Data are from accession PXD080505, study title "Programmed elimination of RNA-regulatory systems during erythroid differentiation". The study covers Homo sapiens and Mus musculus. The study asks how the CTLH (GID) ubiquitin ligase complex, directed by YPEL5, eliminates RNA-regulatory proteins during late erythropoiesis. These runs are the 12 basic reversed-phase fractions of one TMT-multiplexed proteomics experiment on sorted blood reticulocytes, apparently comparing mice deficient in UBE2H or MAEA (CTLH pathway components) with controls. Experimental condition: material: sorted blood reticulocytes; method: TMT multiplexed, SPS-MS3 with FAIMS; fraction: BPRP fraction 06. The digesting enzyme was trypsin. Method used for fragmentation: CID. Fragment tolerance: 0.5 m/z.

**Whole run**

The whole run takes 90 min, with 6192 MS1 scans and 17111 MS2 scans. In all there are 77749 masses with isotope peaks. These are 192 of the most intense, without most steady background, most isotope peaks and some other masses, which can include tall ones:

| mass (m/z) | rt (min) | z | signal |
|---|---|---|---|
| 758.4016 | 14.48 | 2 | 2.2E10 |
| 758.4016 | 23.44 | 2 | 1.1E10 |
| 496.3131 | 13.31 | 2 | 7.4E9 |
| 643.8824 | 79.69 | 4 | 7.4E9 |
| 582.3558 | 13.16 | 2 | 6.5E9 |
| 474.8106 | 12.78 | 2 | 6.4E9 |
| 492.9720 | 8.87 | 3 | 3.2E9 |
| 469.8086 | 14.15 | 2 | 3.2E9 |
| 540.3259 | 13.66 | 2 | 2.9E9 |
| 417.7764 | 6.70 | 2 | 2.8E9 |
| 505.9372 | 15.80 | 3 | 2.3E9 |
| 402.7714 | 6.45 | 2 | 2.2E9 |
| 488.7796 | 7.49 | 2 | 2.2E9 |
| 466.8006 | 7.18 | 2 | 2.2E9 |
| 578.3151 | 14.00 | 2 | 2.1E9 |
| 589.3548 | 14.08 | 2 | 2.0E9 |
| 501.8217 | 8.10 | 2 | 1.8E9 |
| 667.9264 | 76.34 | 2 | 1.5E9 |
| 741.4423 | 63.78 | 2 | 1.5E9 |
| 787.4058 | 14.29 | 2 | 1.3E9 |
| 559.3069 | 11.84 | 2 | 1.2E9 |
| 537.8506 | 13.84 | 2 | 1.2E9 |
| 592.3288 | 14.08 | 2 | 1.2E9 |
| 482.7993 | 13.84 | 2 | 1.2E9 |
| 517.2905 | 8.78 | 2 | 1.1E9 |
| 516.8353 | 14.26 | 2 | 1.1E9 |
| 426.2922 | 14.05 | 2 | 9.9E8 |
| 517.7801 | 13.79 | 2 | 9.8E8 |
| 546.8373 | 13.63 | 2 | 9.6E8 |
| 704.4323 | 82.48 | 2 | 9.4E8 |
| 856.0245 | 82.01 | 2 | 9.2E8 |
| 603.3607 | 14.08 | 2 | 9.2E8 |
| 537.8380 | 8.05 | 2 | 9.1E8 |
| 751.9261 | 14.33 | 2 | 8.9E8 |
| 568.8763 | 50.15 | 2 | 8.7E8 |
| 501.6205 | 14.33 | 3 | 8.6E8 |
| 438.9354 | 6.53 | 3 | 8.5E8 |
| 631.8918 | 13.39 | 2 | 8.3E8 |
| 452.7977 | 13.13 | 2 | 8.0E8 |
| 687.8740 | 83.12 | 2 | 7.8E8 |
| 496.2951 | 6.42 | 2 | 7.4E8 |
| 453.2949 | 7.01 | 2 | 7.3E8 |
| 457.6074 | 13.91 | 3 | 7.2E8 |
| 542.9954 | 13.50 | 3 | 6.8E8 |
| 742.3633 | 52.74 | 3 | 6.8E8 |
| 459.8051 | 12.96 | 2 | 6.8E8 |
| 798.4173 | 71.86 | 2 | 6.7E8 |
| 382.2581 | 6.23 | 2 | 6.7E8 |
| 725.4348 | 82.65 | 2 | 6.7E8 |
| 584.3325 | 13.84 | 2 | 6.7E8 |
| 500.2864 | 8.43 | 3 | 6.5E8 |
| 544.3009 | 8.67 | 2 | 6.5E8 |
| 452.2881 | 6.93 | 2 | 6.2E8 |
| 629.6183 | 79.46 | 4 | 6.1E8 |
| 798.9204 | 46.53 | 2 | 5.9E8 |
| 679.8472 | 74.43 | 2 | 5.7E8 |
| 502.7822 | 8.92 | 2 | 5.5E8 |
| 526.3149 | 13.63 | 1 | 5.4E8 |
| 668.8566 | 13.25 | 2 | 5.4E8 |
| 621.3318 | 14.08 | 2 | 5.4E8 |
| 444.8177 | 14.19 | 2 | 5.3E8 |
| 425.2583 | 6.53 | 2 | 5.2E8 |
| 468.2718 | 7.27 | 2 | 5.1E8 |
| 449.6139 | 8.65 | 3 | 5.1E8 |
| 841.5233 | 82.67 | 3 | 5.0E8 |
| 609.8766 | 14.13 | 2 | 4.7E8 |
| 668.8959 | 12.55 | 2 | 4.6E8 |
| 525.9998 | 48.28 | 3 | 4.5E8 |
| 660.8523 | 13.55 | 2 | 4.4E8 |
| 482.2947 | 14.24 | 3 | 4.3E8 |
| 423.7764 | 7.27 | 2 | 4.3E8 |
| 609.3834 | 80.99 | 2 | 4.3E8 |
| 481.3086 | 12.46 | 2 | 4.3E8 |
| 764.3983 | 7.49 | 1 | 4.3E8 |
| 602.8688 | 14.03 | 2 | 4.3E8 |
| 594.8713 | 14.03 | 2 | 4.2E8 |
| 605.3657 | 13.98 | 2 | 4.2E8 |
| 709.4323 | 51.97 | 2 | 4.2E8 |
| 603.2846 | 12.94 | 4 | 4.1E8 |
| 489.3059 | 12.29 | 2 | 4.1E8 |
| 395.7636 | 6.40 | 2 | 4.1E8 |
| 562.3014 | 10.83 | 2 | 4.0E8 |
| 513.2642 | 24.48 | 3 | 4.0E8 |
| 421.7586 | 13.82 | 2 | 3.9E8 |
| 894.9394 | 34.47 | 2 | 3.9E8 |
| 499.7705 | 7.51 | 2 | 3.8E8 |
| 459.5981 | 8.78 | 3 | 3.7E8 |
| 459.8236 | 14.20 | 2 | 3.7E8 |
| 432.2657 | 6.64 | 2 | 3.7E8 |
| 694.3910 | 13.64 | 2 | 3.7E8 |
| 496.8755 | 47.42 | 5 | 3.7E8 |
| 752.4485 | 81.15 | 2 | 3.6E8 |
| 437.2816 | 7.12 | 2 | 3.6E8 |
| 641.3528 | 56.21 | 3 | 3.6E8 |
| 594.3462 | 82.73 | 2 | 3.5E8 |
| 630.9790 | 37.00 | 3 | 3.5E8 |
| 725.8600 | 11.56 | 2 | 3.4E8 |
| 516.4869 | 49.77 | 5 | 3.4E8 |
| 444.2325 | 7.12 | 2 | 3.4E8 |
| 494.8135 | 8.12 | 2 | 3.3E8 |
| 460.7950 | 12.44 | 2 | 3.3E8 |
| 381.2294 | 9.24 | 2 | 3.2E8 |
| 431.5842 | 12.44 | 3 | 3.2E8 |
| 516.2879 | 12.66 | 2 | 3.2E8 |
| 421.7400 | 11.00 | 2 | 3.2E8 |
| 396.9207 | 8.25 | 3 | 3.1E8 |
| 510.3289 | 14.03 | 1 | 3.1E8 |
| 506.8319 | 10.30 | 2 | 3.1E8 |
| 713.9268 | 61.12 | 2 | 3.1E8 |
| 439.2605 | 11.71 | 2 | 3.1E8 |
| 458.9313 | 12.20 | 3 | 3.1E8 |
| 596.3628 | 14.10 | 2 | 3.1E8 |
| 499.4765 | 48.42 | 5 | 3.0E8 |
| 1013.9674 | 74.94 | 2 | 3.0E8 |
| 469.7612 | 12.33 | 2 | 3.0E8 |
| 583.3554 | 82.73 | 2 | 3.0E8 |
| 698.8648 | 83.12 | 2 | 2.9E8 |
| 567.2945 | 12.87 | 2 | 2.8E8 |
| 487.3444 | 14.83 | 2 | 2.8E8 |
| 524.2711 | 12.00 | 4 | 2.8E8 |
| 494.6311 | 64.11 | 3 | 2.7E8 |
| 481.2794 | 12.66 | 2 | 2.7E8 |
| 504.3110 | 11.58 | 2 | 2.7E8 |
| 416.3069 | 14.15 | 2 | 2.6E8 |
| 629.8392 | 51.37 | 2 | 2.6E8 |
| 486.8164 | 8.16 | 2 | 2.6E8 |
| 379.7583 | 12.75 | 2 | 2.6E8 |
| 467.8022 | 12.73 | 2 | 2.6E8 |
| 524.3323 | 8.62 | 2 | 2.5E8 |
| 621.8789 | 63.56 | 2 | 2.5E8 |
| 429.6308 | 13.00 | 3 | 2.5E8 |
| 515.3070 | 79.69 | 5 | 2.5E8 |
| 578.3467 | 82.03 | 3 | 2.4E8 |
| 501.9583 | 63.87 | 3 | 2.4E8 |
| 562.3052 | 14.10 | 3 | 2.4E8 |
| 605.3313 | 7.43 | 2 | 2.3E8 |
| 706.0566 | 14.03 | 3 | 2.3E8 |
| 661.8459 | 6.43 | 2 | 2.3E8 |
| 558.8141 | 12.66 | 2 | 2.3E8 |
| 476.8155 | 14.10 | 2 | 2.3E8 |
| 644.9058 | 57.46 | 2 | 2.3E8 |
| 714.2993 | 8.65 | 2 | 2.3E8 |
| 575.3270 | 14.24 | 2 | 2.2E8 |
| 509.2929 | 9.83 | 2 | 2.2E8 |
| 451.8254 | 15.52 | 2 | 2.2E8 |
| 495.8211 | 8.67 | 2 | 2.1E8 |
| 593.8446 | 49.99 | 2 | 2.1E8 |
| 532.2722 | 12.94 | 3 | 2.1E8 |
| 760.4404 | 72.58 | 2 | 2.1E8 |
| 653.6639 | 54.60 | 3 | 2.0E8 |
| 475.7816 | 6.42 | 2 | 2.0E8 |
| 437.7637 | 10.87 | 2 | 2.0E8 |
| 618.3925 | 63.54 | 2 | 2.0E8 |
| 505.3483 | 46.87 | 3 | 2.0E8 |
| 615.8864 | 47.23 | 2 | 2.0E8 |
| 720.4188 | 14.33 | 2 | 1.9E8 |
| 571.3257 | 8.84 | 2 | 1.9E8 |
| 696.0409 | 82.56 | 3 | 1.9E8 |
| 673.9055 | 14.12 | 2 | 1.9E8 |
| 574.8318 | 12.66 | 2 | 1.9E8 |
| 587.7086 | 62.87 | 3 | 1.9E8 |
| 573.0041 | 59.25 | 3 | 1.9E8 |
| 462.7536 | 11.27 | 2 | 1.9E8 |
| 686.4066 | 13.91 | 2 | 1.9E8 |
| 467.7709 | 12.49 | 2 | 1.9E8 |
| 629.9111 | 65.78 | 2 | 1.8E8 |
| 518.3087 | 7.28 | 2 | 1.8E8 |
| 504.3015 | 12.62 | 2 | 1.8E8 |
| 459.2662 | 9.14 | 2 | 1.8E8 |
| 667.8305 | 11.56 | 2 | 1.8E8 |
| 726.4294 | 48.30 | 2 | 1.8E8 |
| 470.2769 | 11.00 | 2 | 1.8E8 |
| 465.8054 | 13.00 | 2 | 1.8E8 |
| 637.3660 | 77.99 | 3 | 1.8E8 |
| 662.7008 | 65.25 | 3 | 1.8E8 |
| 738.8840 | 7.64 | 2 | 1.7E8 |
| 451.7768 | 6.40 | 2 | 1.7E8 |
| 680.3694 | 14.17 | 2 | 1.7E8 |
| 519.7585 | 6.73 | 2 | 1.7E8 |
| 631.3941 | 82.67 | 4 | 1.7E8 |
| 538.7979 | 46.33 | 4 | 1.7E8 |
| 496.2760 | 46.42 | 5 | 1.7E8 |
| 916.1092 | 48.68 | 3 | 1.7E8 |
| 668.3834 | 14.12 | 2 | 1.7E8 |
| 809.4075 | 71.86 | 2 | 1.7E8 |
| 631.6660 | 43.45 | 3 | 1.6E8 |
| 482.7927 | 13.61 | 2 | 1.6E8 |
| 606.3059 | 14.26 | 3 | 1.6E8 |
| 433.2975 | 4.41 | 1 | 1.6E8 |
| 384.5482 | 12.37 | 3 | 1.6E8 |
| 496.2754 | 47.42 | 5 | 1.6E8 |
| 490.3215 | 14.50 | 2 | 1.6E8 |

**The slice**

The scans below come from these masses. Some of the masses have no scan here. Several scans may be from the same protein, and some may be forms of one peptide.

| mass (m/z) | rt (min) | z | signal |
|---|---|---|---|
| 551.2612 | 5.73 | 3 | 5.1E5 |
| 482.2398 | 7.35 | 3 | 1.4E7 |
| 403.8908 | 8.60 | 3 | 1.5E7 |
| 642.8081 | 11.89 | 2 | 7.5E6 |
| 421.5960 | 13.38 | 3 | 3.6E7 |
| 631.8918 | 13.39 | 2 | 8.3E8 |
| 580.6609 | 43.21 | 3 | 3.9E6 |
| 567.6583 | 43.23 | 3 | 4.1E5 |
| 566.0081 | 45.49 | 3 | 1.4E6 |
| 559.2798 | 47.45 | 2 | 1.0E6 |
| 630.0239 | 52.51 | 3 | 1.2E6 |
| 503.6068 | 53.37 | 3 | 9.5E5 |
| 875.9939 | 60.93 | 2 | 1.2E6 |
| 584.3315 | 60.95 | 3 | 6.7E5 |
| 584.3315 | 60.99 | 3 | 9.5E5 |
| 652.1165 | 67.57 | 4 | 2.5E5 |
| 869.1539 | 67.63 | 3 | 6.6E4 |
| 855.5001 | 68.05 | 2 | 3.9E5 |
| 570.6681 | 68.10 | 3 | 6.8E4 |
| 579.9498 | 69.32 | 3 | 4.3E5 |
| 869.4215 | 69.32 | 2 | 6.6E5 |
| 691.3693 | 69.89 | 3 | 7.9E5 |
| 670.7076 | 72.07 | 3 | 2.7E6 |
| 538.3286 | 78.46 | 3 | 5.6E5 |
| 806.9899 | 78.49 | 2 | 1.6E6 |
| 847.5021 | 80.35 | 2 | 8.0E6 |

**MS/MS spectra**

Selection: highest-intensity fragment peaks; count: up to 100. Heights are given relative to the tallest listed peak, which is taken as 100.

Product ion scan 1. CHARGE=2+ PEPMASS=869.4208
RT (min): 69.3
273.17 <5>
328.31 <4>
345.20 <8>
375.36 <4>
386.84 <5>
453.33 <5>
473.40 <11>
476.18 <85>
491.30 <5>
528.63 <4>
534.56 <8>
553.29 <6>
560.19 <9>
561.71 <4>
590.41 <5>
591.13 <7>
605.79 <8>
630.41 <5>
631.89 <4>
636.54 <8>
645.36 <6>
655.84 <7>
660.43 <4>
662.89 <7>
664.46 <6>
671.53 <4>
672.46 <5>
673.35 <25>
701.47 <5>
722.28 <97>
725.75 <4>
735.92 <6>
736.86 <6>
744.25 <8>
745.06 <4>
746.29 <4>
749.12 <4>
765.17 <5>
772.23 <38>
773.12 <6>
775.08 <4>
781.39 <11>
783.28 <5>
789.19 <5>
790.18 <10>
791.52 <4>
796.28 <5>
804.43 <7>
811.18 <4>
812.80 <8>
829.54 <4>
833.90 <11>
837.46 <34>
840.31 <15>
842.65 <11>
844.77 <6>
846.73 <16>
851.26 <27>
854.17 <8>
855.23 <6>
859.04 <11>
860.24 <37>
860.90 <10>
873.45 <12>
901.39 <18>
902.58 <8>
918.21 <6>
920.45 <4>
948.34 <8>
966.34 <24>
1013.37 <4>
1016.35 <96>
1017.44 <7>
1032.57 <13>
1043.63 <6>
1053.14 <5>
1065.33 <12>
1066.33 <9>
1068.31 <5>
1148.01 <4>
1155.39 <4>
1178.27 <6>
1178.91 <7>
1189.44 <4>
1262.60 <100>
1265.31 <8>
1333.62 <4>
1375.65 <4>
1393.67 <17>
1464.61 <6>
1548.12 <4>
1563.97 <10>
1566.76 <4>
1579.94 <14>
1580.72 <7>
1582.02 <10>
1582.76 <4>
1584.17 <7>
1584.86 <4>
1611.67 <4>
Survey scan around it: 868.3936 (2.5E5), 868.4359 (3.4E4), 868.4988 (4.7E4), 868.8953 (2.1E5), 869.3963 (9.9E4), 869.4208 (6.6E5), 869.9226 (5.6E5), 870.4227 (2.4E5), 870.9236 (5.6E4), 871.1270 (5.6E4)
Putative IDs:
1. [TMT6plex]-DQSLVEDMDAMVR [99%]
Source protein: Putative phospholipase B-like 2 (Plbd2, Q3TCN2)
Peak annotations:
1262.60	b9
722.28	y6
1016.35	b7
476.18	y4
772.23	b5
860.24	prec-H2O++
837.46	y7
673.35	b4
966.34	y8
901.39	b6
1393.67	y12
1065.33	y9
873.45	a6
473.40	b2
1066.33	y9 M+1
560.19	b3
902.58	b6 M+1
744.25	a5
345.20	b1
948.34	y8-H2O
1017.44	b7 M+1
591.13	y5
645.36	a4
773.12	b5 M+1
1464.61	b11
1333.62	b10
1375.65	y12-H2O

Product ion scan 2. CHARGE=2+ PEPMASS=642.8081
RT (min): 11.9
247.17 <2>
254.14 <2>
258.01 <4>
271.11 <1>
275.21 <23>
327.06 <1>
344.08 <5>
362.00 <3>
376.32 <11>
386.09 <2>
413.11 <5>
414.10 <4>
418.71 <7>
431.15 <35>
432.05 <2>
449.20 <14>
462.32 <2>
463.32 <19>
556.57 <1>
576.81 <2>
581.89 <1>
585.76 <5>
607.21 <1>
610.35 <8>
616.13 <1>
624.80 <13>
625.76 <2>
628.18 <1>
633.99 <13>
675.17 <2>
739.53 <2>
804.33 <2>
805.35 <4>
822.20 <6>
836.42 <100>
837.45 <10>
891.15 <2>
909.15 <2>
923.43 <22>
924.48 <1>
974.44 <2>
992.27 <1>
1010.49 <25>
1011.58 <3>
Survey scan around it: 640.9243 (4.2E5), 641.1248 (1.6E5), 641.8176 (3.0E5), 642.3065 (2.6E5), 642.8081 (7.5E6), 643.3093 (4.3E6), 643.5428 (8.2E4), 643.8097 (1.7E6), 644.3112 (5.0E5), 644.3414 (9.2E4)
Putative IDs:
1. NC[Carbamidomethyl]SSPEFSK[TMT6plex] [99%]
Source protein: Copine-1 (Cpne1, Q8C166)
Peak annotations:
836.42	y5
431.15	b4-H2O
1010.49	y7
275.21	b2
923.43	y6
463.32	y2
449.20	b4
633.99	prec-H2O++
376.32	y1
837.45	y5 M+1
610.35	y3
418.71	y5++
822.20	b7
344.08	b3-H2O
585.76	y8++
805.35	b7-NH3
258.01	b2-NH3
362.00	b3
1011.58	y7 M+1
891.15	b8-H2O
739.53	y4
675.17	b6
462.32	y6++
924.48	y6 M+1

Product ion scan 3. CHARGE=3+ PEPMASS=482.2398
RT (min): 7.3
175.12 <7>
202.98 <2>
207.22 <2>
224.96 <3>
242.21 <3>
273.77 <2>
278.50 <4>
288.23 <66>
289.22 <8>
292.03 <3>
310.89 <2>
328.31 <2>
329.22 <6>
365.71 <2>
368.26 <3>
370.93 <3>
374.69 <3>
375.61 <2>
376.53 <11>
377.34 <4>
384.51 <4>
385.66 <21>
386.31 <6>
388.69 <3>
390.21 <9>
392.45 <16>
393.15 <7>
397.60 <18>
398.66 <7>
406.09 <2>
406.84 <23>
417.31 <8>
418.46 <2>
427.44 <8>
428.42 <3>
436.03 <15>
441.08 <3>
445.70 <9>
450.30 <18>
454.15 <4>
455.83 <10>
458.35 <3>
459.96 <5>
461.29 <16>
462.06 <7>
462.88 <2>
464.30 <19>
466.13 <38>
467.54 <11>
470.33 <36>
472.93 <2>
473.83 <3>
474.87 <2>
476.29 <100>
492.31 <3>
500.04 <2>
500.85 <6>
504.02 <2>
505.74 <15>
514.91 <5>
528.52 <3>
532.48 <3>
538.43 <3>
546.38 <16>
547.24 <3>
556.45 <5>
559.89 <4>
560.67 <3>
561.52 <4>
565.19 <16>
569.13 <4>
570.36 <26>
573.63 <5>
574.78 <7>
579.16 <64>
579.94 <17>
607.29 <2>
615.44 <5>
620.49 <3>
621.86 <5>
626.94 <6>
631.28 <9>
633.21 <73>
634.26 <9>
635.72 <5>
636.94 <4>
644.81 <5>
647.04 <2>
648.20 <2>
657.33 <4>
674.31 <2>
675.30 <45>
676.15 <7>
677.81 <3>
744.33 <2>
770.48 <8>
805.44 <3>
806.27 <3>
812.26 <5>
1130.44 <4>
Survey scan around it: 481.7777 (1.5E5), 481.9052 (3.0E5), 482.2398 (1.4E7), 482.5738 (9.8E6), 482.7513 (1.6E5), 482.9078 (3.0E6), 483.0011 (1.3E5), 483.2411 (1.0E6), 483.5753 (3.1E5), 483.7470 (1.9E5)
Putative IDs:
1. [TMT6plex]-C[Carbamidomethyl]PSTHSEELR [99%]
Source protein: Glutamate--cysteine ligase regulatory subunit (Gclm, O09172)
Peak annotations:
476.29	prec-H2O+++
633.21	y5
288.23	y2
579.16	b8++
675.30	b4
570.36	b8-H2O++
406.84	b5++
385.66	y6++
450.30	b6++
397.60	b5-H2O++
546.38	y4
505.74	b7-H2O++
436.03	y7++
634.26	y5 M+1
390.21	b1
770.48	y6
417.31	y3
427.44	y7-H2O++
175.12	y1
676.15	b4 M+1
657.33	b4-H2O
547.24	y4 M+1
418.46	y3 M+1

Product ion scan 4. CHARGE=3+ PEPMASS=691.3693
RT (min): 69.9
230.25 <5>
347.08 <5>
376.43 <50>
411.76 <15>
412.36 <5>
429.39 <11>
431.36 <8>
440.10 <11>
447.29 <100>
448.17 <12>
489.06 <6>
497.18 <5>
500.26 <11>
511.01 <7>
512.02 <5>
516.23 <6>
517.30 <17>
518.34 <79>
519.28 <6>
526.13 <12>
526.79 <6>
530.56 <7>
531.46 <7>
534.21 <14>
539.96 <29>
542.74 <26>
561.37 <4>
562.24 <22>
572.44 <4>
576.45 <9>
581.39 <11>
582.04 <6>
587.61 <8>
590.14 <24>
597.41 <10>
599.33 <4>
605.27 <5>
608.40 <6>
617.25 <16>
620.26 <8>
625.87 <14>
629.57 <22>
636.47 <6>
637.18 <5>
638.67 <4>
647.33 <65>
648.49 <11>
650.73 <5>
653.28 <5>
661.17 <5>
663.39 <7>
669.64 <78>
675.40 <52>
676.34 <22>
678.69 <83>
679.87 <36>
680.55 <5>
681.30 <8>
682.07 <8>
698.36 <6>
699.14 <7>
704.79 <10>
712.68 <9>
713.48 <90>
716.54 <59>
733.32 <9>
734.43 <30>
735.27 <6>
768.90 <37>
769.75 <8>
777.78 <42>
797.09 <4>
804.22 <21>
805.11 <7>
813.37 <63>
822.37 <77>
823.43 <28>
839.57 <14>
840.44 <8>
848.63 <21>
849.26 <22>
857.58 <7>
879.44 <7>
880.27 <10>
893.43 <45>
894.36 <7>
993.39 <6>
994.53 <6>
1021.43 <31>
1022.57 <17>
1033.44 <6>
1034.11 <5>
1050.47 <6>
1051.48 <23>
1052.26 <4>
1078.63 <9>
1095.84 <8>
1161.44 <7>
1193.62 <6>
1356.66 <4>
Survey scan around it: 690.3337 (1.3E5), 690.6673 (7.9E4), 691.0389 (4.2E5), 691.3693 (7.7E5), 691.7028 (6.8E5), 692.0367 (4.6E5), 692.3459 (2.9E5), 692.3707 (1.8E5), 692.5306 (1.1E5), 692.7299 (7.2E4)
Putative IDs:
1. [TMT6plex]-FNALFAQGN[Ammonia-loss]YSEAAK[TMT6plex] [75%]
Source protein: Clathrin heavy chain 1 (Cltc, Q68FD5), if the peptide is right
Peak annotations:
447.29	y2
713.48	b11++
518.34	y3
669.64	b10++
822.37	b5
647.33	y4
813.37	b13++
675.40	b4
376.43	y1
893.43	b6
777.78	b12++
768.90	b12-H2O++
1021.43	b7
734.43	y5
539.96	b8++
823.43	b5 M+1
590.14	y9++
1051.48	y8
849.26	b14++
676.34	b4 M+1
562.24	b3
848.63	y14++
1022.57	b7 M+1
517.30	y8-H2O++
617.25	y10-NH3++ or y10-H2O++
411.76	b5++
534.21	a3
625.87	y10++
839.57	y14-H2O++
448.17	y2 M+1
526.13	y8++
581.39	y9-H2O++
648.49	y4 M+1
500.26	y3-H2O
1078.63	b8
894.36	b6 M+1
879.44	y6-H2O
519.28	y3 M+1
735.27	y5 M+1
1033.44	y8-H2O
994.53	y7

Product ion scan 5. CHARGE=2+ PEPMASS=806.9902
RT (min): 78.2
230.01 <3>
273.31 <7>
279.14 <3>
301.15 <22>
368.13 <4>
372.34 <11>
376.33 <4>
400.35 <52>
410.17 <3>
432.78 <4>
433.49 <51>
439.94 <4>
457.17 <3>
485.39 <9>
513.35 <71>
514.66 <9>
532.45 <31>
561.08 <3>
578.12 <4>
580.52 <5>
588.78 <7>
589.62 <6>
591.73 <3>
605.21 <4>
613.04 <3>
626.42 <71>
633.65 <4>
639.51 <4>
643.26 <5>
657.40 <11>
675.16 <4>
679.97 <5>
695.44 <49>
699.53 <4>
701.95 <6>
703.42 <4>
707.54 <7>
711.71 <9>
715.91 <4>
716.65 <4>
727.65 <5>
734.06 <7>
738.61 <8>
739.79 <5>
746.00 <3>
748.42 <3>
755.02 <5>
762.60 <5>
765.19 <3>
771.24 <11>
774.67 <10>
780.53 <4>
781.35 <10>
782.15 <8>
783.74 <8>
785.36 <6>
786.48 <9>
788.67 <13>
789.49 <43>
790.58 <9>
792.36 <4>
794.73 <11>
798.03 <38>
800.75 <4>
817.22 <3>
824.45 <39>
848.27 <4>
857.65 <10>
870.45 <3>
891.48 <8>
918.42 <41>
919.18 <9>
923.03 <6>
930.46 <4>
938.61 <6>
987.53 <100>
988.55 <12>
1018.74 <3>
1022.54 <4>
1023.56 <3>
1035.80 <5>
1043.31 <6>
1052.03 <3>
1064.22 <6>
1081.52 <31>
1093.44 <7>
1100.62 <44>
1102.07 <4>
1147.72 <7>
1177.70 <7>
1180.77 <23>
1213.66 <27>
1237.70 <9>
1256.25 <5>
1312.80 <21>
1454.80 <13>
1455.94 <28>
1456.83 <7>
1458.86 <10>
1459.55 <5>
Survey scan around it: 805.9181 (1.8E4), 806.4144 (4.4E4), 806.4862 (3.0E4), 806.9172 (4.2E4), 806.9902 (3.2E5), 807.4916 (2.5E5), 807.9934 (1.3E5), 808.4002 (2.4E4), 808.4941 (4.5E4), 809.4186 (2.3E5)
Putative IDs:
1. [TMT6plex]-AVLLYEYVGK[TMT6plex] [99%]
Source protein: Protein NATD1 (Natd1, Q9DBW3)
Peak annotations:
987.53	y6
626.42	b4
513.35	b3
400.35	b2
695.44	y4
1100.62	y7
789.49	b5
918.42	b6
824.45	y5
798.03	prec-H2O++
1081.52	b7
532.45	y3
1213.66	y8
1180.77	b8
301.15	b1
1312.80	y9
988.55	y6 M+1
372.34	a2
1237.70	b9
790.58	b5 M+1
485.39	a3
273.31	a1
376.33	y1

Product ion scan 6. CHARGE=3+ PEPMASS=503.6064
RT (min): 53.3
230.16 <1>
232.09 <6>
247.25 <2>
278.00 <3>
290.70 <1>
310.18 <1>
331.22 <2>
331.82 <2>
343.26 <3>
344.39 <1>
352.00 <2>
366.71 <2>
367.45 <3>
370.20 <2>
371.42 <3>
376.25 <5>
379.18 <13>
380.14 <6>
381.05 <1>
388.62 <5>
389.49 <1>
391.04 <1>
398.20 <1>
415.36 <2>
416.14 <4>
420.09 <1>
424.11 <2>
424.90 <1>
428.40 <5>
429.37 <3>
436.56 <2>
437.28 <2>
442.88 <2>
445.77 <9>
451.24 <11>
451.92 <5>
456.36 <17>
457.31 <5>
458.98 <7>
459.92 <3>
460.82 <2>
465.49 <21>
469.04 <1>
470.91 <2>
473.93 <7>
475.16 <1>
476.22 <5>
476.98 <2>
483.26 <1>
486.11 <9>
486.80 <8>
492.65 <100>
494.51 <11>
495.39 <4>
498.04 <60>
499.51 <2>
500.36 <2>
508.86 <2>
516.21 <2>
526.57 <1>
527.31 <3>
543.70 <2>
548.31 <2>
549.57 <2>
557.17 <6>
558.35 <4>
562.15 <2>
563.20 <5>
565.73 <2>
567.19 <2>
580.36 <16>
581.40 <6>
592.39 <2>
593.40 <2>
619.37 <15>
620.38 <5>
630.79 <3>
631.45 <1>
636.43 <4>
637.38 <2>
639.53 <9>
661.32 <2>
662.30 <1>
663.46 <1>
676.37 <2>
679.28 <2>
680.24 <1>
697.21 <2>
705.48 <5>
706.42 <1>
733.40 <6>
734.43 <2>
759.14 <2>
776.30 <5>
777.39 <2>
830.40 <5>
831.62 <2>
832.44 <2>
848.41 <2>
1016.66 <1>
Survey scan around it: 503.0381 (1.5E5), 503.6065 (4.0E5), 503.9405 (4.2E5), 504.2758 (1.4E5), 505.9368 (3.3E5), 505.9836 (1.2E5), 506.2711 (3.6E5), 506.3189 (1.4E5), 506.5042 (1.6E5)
Putative IDs:
1. [TMT6plex]-LLYNN[Ammonia-loss]VSNFGR [90%]
Source protein: Clathrin heavy chain 1 (Cltc, Q68FD5)
Peak annotations:
465.49	b6++
456.36	b2 or b6-H2O++
580.36	y5
619.37	b3
379.18	y3
639.53	b9++
445.77	y8++
733.40	b4
232.09	y2
581.40	y5 M+1
428.40	a2
476.22	y4-NH3
830.40	b5
620.38	b3 M+1
563.20	y5-NH3
388.62	y7++
776.30	y7
527.31	y9++
343.26	b1
734.43	b4 M+1
508.86	b7++
777.39	y7 M+1

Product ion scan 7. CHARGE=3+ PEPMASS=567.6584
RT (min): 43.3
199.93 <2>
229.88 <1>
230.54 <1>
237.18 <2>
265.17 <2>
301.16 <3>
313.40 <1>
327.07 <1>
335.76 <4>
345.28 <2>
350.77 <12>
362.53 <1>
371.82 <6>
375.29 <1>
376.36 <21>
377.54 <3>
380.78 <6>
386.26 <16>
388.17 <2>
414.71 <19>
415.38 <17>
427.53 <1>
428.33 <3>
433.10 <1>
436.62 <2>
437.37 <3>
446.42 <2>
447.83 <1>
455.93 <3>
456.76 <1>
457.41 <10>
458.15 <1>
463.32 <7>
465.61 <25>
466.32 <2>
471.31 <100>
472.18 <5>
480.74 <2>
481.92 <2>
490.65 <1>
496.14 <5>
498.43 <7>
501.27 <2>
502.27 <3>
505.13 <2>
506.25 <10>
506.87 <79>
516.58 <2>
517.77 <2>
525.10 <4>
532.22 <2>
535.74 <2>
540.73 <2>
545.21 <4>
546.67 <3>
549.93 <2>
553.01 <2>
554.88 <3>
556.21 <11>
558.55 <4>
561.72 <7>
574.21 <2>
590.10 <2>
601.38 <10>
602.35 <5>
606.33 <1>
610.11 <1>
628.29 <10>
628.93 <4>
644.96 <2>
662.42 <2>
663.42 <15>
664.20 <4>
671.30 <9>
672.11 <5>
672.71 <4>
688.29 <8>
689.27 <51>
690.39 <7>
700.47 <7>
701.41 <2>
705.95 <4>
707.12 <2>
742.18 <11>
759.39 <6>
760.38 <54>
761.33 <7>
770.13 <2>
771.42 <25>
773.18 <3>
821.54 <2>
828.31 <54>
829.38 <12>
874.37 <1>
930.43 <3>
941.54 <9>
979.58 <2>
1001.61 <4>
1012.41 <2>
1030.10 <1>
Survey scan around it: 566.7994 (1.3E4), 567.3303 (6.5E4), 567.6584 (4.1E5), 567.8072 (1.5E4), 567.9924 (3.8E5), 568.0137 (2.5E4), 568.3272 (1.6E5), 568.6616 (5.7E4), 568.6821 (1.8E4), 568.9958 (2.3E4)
Putative IDs:
1. [TMT6plex]-SGNIVAGIAN[Ammonia-loss]ESK[TMT6plex] [75%]
Source protein: GMP synthase [glutamine-hydrolyzing] (Gmps, Q3THK7), if the peptide is right
Peak annotations:
471.31	b8++
506.87	b9++
828.31	b7
760.38	y5
689.27	y4
771.42	b6
465.61	y7++
376.36	y1
414.71	b7++
386.26	b6++
663.42	b12++
829.38	b7 M+1
350.77	b5++
601.38	b4
671.30	y4-H2O
941.54	b8
761.33	y5 M+1
690.39	y4 M+1
463.32	y2
700.47	b5
602.35	b4 M+1
672.11	y4-H2O M+1
1001.61	y8
377.54	y1 M+1
437.37	y6++
930.43	y7
701.41	b5 M+1
501.27	y8++

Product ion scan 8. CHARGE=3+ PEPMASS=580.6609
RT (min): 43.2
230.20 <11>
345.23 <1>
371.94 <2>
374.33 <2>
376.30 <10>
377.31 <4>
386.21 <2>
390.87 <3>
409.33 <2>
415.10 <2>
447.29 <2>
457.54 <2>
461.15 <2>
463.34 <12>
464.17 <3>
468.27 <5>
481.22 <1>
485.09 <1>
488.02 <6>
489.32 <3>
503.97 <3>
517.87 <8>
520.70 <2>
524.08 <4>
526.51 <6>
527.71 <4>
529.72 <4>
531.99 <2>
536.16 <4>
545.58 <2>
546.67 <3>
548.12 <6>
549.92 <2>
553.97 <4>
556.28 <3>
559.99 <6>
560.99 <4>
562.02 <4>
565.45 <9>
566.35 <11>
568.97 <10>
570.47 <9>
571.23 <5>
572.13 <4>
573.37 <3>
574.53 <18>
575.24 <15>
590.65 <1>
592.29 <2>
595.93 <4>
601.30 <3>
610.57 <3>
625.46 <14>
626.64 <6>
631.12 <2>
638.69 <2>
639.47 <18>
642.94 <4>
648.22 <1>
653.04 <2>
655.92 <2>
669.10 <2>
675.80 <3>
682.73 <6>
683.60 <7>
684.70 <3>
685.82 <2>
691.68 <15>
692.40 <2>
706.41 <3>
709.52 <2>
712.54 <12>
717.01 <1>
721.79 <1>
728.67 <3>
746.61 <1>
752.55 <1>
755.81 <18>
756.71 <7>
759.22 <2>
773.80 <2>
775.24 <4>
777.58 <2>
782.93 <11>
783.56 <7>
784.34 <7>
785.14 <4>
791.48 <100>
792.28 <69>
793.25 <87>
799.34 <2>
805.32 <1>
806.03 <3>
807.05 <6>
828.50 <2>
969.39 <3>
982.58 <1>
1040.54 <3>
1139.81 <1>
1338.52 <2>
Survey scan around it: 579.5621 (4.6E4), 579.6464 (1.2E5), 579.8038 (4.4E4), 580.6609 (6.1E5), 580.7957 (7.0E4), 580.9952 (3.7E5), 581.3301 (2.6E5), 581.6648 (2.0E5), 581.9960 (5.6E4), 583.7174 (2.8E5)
Putative IDs:
1. [TMT6plex]-SGNIVAGIANESK[TMT6plex] plus a sodium ion in place of a proton (+21.982 Da), site not determined [90%]
Source protein: GMP synthase [glutamine-hydrolyzing] (Gmps, Q3THK7)
Peak annotations:
639.47	b11++
712.54	y12++
463.34	y2
376.30	y1
570.47	y9++
1040.54	y8
464.17	y2 M+1
969.39	y7
601.30	b4

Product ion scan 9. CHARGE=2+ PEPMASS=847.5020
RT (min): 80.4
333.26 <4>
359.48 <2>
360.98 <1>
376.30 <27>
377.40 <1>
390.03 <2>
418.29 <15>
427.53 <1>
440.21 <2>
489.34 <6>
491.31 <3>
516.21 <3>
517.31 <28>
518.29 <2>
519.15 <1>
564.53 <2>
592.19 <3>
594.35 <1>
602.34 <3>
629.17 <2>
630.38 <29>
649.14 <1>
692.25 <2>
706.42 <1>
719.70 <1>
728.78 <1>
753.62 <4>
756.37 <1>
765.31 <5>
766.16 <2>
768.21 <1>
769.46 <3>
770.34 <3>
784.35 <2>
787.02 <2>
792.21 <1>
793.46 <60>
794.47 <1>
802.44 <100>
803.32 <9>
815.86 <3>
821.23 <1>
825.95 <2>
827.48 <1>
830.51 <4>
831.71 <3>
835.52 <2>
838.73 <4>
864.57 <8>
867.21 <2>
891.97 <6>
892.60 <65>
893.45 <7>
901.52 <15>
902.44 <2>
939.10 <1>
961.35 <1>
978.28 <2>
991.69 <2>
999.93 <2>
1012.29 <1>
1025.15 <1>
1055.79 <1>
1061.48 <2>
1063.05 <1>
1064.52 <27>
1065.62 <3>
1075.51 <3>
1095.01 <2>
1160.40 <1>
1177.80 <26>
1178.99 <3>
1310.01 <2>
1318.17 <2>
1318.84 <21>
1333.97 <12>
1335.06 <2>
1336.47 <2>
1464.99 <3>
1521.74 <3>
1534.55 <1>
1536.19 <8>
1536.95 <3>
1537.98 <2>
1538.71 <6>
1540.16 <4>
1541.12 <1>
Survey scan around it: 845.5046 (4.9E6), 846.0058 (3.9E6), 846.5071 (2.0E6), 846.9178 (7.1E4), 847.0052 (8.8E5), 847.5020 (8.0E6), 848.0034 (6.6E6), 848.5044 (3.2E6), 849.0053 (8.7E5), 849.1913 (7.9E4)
Putative IDs:
1. [TMT6plex]-MGVIYVPLTDK[TMT6plex] [99%]
Source protein: Protein-L-isoaspartate(D-aspartate) O-methyltransferase (Pcmt1, P23506)
Peak annotations:
802.44	y5
892.60	b6
793.46	b5
630.38	b4
517.31	b3
1064.52	y7
376.30	y1
1177.80	y8
1318.84	b10
901.52	y6
418.29	b2
1333.97	y10
803.32	y5 M+1
864.57	a6
893.45	b6 M+1
489.34	a3
838.73	prec-H2O++
333.26	a1
602.34	a4
592.19	y3
491.31	y2
1065.62	y7 M+1
1178.99	y8 M+1
1335.06	y10 M+1
518.29	b3 M+1
902.44	y6 M+1
377.40	y1 M+1
794.47	b5 M+1

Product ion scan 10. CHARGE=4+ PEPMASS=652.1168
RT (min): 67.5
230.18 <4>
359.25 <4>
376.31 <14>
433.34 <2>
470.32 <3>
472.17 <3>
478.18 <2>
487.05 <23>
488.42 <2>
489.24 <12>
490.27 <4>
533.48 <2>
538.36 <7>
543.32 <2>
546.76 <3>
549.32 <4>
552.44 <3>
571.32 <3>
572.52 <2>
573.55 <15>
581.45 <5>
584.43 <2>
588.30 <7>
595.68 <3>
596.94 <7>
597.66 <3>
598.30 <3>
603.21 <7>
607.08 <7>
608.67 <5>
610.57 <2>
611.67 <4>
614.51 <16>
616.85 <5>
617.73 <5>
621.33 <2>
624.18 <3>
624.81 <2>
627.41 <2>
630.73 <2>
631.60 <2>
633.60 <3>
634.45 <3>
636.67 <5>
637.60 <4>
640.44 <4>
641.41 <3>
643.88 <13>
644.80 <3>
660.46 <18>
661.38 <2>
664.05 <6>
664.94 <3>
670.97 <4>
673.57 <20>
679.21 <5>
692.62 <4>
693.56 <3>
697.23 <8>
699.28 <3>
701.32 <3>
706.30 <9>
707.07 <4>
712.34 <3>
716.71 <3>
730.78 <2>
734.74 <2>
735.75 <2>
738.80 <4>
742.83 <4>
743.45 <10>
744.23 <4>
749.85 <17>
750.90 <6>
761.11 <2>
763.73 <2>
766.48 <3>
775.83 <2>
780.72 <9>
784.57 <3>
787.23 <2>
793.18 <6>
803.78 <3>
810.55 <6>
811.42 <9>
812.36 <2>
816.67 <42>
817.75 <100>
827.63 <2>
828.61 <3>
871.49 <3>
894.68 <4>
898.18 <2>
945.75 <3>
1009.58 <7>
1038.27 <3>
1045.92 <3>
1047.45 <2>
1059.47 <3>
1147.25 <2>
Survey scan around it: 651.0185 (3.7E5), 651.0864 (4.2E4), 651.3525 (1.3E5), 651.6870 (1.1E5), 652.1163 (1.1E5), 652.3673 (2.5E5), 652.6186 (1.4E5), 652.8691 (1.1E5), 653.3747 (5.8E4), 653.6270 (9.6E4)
Putative IDs:
1. [TMT6plex]-ELVFK[TMT6plex]EDGQEYAQVIK[TMT6plex] and a sodium ion in place of a proton (+21.982 Da), position not fixed by the fragments [90%]
Source protein: Eukaryotic translation initiation factor 1A, X-chromosomal (Eif1ax, Q8BMJ3) (or a close relative)
Peak annotations:
660.46	b7++
749.85	y15+++
376.31	y1
643.88	y9++
489.24	y2
588.30	y3
490.27	y2 M+1
543.32	a3

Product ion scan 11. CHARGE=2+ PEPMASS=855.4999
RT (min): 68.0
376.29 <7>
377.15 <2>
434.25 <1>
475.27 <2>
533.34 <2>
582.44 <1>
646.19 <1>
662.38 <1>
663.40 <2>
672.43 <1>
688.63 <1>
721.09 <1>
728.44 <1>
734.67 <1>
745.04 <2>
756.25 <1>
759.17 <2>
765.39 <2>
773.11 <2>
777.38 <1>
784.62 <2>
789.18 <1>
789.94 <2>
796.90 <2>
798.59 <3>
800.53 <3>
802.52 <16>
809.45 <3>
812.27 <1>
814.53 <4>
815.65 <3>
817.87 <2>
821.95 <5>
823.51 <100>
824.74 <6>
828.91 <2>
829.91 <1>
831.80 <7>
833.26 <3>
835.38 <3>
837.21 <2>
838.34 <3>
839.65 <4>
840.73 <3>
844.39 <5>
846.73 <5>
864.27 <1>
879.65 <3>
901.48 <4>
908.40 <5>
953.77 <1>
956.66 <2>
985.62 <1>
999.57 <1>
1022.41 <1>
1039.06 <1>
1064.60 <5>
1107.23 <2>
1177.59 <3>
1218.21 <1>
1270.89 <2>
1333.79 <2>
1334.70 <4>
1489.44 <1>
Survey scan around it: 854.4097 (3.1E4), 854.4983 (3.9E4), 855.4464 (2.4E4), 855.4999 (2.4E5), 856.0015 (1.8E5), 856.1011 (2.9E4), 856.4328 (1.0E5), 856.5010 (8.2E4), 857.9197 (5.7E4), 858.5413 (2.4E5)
Against scan 9, this peptide measures about 16.00 Da heavier. The peaks in common include scan 9's y1, y5, y6, y7, y8 and y10. Shifted by that mass: scan 9's b3 to 533.34, b5 to 809.45, b6 to 908.40, b10 to 1334.70.
Putative IDs:
1. [TMT6plex]-M[Oxidation]GVIYVPLTDK[TMT6plex] [99%]
Source protein: Protein-L-isoaspartate(D-aspartate) O-methyltransferase (Pcmt1, P23506)
Peak annotations:
802.52	y5
376.29	y1
1064.60	y7
908.40	b6
1334.70	b10
901.48	y6
809.45	b5
1177.59	y8
1333.79	y10
533.34	b3

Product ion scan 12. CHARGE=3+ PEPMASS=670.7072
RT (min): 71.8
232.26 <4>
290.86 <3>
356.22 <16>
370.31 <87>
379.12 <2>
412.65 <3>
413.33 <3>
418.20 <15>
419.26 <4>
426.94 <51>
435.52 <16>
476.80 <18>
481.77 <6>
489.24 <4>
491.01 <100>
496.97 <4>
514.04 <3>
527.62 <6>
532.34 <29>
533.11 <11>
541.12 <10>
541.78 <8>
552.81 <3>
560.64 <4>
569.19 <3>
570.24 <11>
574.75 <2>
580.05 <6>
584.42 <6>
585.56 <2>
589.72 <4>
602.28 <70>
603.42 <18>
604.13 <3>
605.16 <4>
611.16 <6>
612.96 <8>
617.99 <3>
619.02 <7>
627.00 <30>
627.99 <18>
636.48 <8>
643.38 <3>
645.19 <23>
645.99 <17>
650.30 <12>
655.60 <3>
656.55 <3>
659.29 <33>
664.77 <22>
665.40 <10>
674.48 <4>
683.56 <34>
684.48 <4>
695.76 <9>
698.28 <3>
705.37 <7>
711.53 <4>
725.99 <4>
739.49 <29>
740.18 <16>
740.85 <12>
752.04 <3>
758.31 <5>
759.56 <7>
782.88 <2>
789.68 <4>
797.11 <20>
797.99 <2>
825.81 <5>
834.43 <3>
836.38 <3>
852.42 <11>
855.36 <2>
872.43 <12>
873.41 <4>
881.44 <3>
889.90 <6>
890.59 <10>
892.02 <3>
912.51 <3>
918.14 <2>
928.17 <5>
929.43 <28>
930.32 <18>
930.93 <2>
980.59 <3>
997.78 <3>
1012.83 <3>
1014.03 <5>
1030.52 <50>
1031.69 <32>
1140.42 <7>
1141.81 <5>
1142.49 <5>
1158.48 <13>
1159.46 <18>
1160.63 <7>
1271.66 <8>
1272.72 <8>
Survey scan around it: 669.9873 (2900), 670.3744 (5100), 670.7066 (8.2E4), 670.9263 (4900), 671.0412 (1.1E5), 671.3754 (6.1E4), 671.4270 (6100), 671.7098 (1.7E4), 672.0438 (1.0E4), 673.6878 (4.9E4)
Putative IDs:
1. [TMT6plex]-ASTLHLQTGNLLNWGR [99%]
Source protein: Glutamate--cysteine ligase regulatory subunit (Gclm, O09172)
Peak annotations:
491.01	b7++
370.31	b5++ or b2-H2O
602.28	b4
426.94	b6++
1030.52	y9
683.56	b11++
1031.69	y9 M+1
627.00	b10++
532.34	y4
739.49	b5
929.43	y8
645.19	y5
664.77	prec-H2O+++
797.11	b13++
603.42	b4 M+1
930.32	y8 M+1
740.18	b12++
418.20	y3
1158.48	y10
872.43	y7
570.24	b9++
852.42	b6
541.12	b8++
1271.66	y11
636.48	y11++
758.31	y6
873.41	y7 M+1
232.26	y2
419.26	y3 M+1
489.24	b3
980.59	b7

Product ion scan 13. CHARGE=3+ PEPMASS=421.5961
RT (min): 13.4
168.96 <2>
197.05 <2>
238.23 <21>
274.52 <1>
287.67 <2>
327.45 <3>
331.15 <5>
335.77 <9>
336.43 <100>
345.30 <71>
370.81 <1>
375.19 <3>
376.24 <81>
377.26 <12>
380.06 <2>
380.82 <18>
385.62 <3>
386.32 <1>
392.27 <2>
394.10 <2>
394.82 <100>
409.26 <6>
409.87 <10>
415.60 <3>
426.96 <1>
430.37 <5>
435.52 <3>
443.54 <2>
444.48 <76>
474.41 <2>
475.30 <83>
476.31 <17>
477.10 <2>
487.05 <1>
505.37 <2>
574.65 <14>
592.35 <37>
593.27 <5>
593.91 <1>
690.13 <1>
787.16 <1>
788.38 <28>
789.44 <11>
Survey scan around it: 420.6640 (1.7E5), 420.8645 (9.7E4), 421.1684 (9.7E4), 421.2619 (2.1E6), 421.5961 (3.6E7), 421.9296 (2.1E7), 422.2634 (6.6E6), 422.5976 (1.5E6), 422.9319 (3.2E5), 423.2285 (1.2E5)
Putative IDs:
1. [TMT6plex]-TSSSPVVK[TMT6plex] [99%]
Peak annotations:
336.43	y4++
394.82	b6++
475.30	y2
376.24	y1
444.48	b7++
345.30	b5++
592.35	b4
788.38	b6
238.23	y2++
476.31	y2 M+1
377.26	y1 M+1
789.44	b6 M+1
331.15	b1
593.27	b4 M+1
385.62	b6-H2O++
415.60	prec-H2O+++

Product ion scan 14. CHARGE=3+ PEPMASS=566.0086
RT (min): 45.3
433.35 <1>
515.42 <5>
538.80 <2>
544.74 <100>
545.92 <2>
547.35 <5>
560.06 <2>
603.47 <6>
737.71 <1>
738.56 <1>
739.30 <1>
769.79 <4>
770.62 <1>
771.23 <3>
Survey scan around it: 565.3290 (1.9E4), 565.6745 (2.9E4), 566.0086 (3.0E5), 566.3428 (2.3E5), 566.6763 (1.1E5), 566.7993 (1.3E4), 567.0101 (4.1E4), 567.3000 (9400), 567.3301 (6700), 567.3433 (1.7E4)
Putative IDs:
1. [TMT6plex]-K[TMT6plex]MM[Oxidation]LDLNK[TMT6plex] [55%]
2. [TMT6plex]-K[TMT6plex]M[Oxidation]MLDLNK[TMT6plex] [35%]
Same sequence; the site is what is uncertain.
Source protein: Trifunctional enzyme subunit beta, mitochondrial (Hadhb, Q99JY0)
Peak annotations, taking the likeliest candidate:
603.47	y3
547.35	b5++

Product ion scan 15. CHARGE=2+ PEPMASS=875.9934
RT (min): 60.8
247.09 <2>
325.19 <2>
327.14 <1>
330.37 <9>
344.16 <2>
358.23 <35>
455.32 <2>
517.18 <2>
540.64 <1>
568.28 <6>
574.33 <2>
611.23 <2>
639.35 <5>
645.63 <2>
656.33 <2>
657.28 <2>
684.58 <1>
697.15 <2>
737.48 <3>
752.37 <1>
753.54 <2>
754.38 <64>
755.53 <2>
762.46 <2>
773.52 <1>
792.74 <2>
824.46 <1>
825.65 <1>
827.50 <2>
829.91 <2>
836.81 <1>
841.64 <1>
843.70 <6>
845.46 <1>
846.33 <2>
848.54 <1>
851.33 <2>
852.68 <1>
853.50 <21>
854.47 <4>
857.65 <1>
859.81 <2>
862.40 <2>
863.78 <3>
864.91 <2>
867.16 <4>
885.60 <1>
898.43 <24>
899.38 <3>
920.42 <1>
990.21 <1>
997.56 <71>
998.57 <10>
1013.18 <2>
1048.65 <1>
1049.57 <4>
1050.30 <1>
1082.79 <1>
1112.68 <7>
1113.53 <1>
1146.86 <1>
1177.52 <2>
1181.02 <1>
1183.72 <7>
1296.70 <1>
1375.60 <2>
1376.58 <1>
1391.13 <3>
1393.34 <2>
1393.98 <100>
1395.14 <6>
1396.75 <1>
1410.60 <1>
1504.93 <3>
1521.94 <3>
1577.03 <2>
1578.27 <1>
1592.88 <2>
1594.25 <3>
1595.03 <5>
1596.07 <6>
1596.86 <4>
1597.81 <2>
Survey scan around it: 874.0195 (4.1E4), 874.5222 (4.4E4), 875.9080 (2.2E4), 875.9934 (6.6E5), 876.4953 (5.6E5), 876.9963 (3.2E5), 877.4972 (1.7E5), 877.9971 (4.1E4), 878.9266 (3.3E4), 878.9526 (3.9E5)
Putative IDs:
1. [TMT6plex]-QPLADVPVQGGVWR [99%]
Source protein: Diphthine methyltransferase (Dph7, Q9CYU6)
Peak annotations:
1393.98	y13
997.56	y9
754.38	b5
358.23	b1
898.43	y8
853.50	b6
998.57	y9 M+1
330.37	a1
1183.72	y11
1112.68	y10
1395.14	y13 M+1
568.28	b3
639.35	b4
867.16	prec-H2O++
1049.57	b8
854.47	b6 M+1
899.38	y8 M+1
737.48	b5-NH3
574.33	y5
611.23	a4
1375.60	y13-H2O
755.53	b5 M+1
1113.53	y10 M+1
1376.58	y13-H2O M+1

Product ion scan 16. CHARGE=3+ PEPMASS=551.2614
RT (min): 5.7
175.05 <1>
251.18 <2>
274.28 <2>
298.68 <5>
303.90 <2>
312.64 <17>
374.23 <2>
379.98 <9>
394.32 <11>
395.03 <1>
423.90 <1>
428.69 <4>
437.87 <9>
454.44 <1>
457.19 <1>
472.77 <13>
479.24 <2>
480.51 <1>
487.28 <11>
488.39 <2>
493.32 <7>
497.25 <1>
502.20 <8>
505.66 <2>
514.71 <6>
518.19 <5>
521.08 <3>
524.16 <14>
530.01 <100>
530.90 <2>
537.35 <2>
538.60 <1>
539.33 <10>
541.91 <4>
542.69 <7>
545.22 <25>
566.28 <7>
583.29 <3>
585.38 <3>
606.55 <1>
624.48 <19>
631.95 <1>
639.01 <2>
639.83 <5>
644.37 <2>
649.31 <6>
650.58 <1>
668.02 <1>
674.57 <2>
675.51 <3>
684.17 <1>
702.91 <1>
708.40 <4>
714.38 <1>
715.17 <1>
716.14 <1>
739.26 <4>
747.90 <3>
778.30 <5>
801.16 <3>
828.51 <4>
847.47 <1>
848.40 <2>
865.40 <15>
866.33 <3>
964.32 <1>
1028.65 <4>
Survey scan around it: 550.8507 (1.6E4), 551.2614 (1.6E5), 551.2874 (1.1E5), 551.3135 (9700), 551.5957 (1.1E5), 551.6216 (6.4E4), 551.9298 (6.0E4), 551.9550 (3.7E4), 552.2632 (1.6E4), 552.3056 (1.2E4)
Putative IDs:
1. [TMT6plex]-AADHYSEQM[Oxidation]AQR [99%]
Source protein: Guanylate-binding protein 7 (Gbp7, Q91Z40) (or a close relative)
Peak annotations:
545.22	prec-H2O+++
624.48	b4
312.64	b4++
865.40	y7
487.28	b3
394.32	b5++
437.87	b6++
502.20	b7++
566.28	b8++
493.32	b7-H2O++
649.31	y5
514.71	y8++
778.30	y6
639.83	b9++
428.69	b6-H2O++
739.26	b11++
866.33	y7 M+1
675.51	b10++
583.29	y9++
488.39	b3 M+1
374.23	y3
848.40	y7-NH3

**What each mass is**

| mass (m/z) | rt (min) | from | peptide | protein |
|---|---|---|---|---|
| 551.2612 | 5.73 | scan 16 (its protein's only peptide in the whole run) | [TMT6plex]-AADHYSEQM[Oxidation]AQR | Gbp7 (or a close relative) (rests on one peptide) |
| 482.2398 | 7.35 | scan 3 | [TMT6plex]-C[Carbamidomethyl]PSTHSEELR | Gclm |
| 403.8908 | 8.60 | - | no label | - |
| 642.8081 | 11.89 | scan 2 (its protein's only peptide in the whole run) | NC[Carbamidomethyl]SSPEFSK[TMT6plex] | Cpne1 (rests on one peptide) |
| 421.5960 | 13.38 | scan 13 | [TMT6plex]-TSSSPVVK[TMT6plex] | - |
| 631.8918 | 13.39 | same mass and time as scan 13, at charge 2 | [TMT6plex]-TSSSPVVK[TMT6plex] | - |
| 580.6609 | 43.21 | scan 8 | [TMT6plex]-SGNIVAGIANESK[TMT6plex], carrying a sodium ion in place of a proton (+21.982 Da) at an undetermined site | Gmps |
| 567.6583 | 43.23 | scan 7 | [TMT6plex]-SGNIVAGIAN[Ammonia-loss]ESK[TMT6plex] (uncertain) | Gmps, if the peptide is right |
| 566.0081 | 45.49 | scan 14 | [TMT6plex]-K[TMT6plex]MM[Oxidation]LDLNK[TMT6plex] (site uncertain) | Hadhb |
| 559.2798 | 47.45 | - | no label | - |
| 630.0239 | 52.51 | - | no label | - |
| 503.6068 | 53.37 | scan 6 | [TMT6plex]-LLYNN[Ammonia-loss]VSNFGR | Cltc |
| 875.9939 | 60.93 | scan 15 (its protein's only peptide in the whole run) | [TMT6plex]-QPLADVPVQGGVWR | Dph7 (rests on one peptide) |
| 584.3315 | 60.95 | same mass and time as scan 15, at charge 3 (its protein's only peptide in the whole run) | [TMT6plex]-QPLADVPVQGGVWR | Dph7 (rests on one peptide) |
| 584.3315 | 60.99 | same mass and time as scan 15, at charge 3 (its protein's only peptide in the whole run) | [TMT6plex]-QPLADVPVQGGVWR | Dph7 (rests on one peptide) |
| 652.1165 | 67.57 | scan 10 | [TMT6plex]-ELVFK[TMT6plex]EDGQEYAQVIK[TMT6plex] with a sodium ion in place of a proton (+21.982 Da) (unlocalised) | Eif1ax (or a close relative) |
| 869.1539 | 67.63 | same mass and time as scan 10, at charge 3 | [TMT6plex]-ELVFK[TMT6plex]EDGQEYAQVIK[TMT6plex] and a sodium ion in place of a proton (+21.982 Da), position not fixed by the fragments | Eif1ax (or a close relative) |
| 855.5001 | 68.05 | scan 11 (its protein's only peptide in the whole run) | [TMT6plex]-M[Oxidation]GVIYVPLTDK[TMT6plex] | Pcmt1 (rests on one peptide) |
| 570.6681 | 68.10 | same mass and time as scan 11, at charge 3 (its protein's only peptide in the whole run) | [TMT6plex]-M[Oxidation]GVIYVPLTDK[TMT6plex] | Pcmt1 (rests on one peptide) |
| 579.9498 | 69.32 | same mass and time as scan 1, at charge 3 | [TMT6plex]-DQSLVEDMDAMVR | Plbd2 |
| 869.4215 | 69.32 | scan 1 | [TMT6plex]-DQSLVEDMDAMVR | Plbd2 |
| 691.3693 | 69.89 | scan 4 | [TMT6plex]-FNALFAQGN[Ammonia-loss]YSEAAK[TMT6plex] (uncertain) | Cltc, if the peptide is right |
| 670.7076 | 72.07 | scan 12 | [TMT6plex]-ASTLHLQTGNLLNWGR | Gclm |
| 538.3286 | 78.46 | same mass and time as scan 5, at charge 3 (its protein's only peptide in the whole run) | [TMT6plex]-AVLLYEYVGK[TMT6plex] | Natd1 (rests on one peptide) |
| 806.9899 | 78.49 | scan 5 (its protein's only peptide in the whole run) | [TMT6plex]-AVLLYEYVGK[TMT6plex] | Natd1 (rests on one peptide) |
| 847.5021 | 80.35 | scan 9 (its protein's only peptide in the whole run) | [TMT6plex]-MGVIYVPLTDK[TMT6plex] | Pcmt1 (rests on one peptide) |

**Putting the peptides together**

- Scans 3 and 12: 2 peptides of Glutamate--cysteine ligase regulatory subunit (Gclm, O09172). These scans cover residues 15-30 and 35-44 of its 274 residues.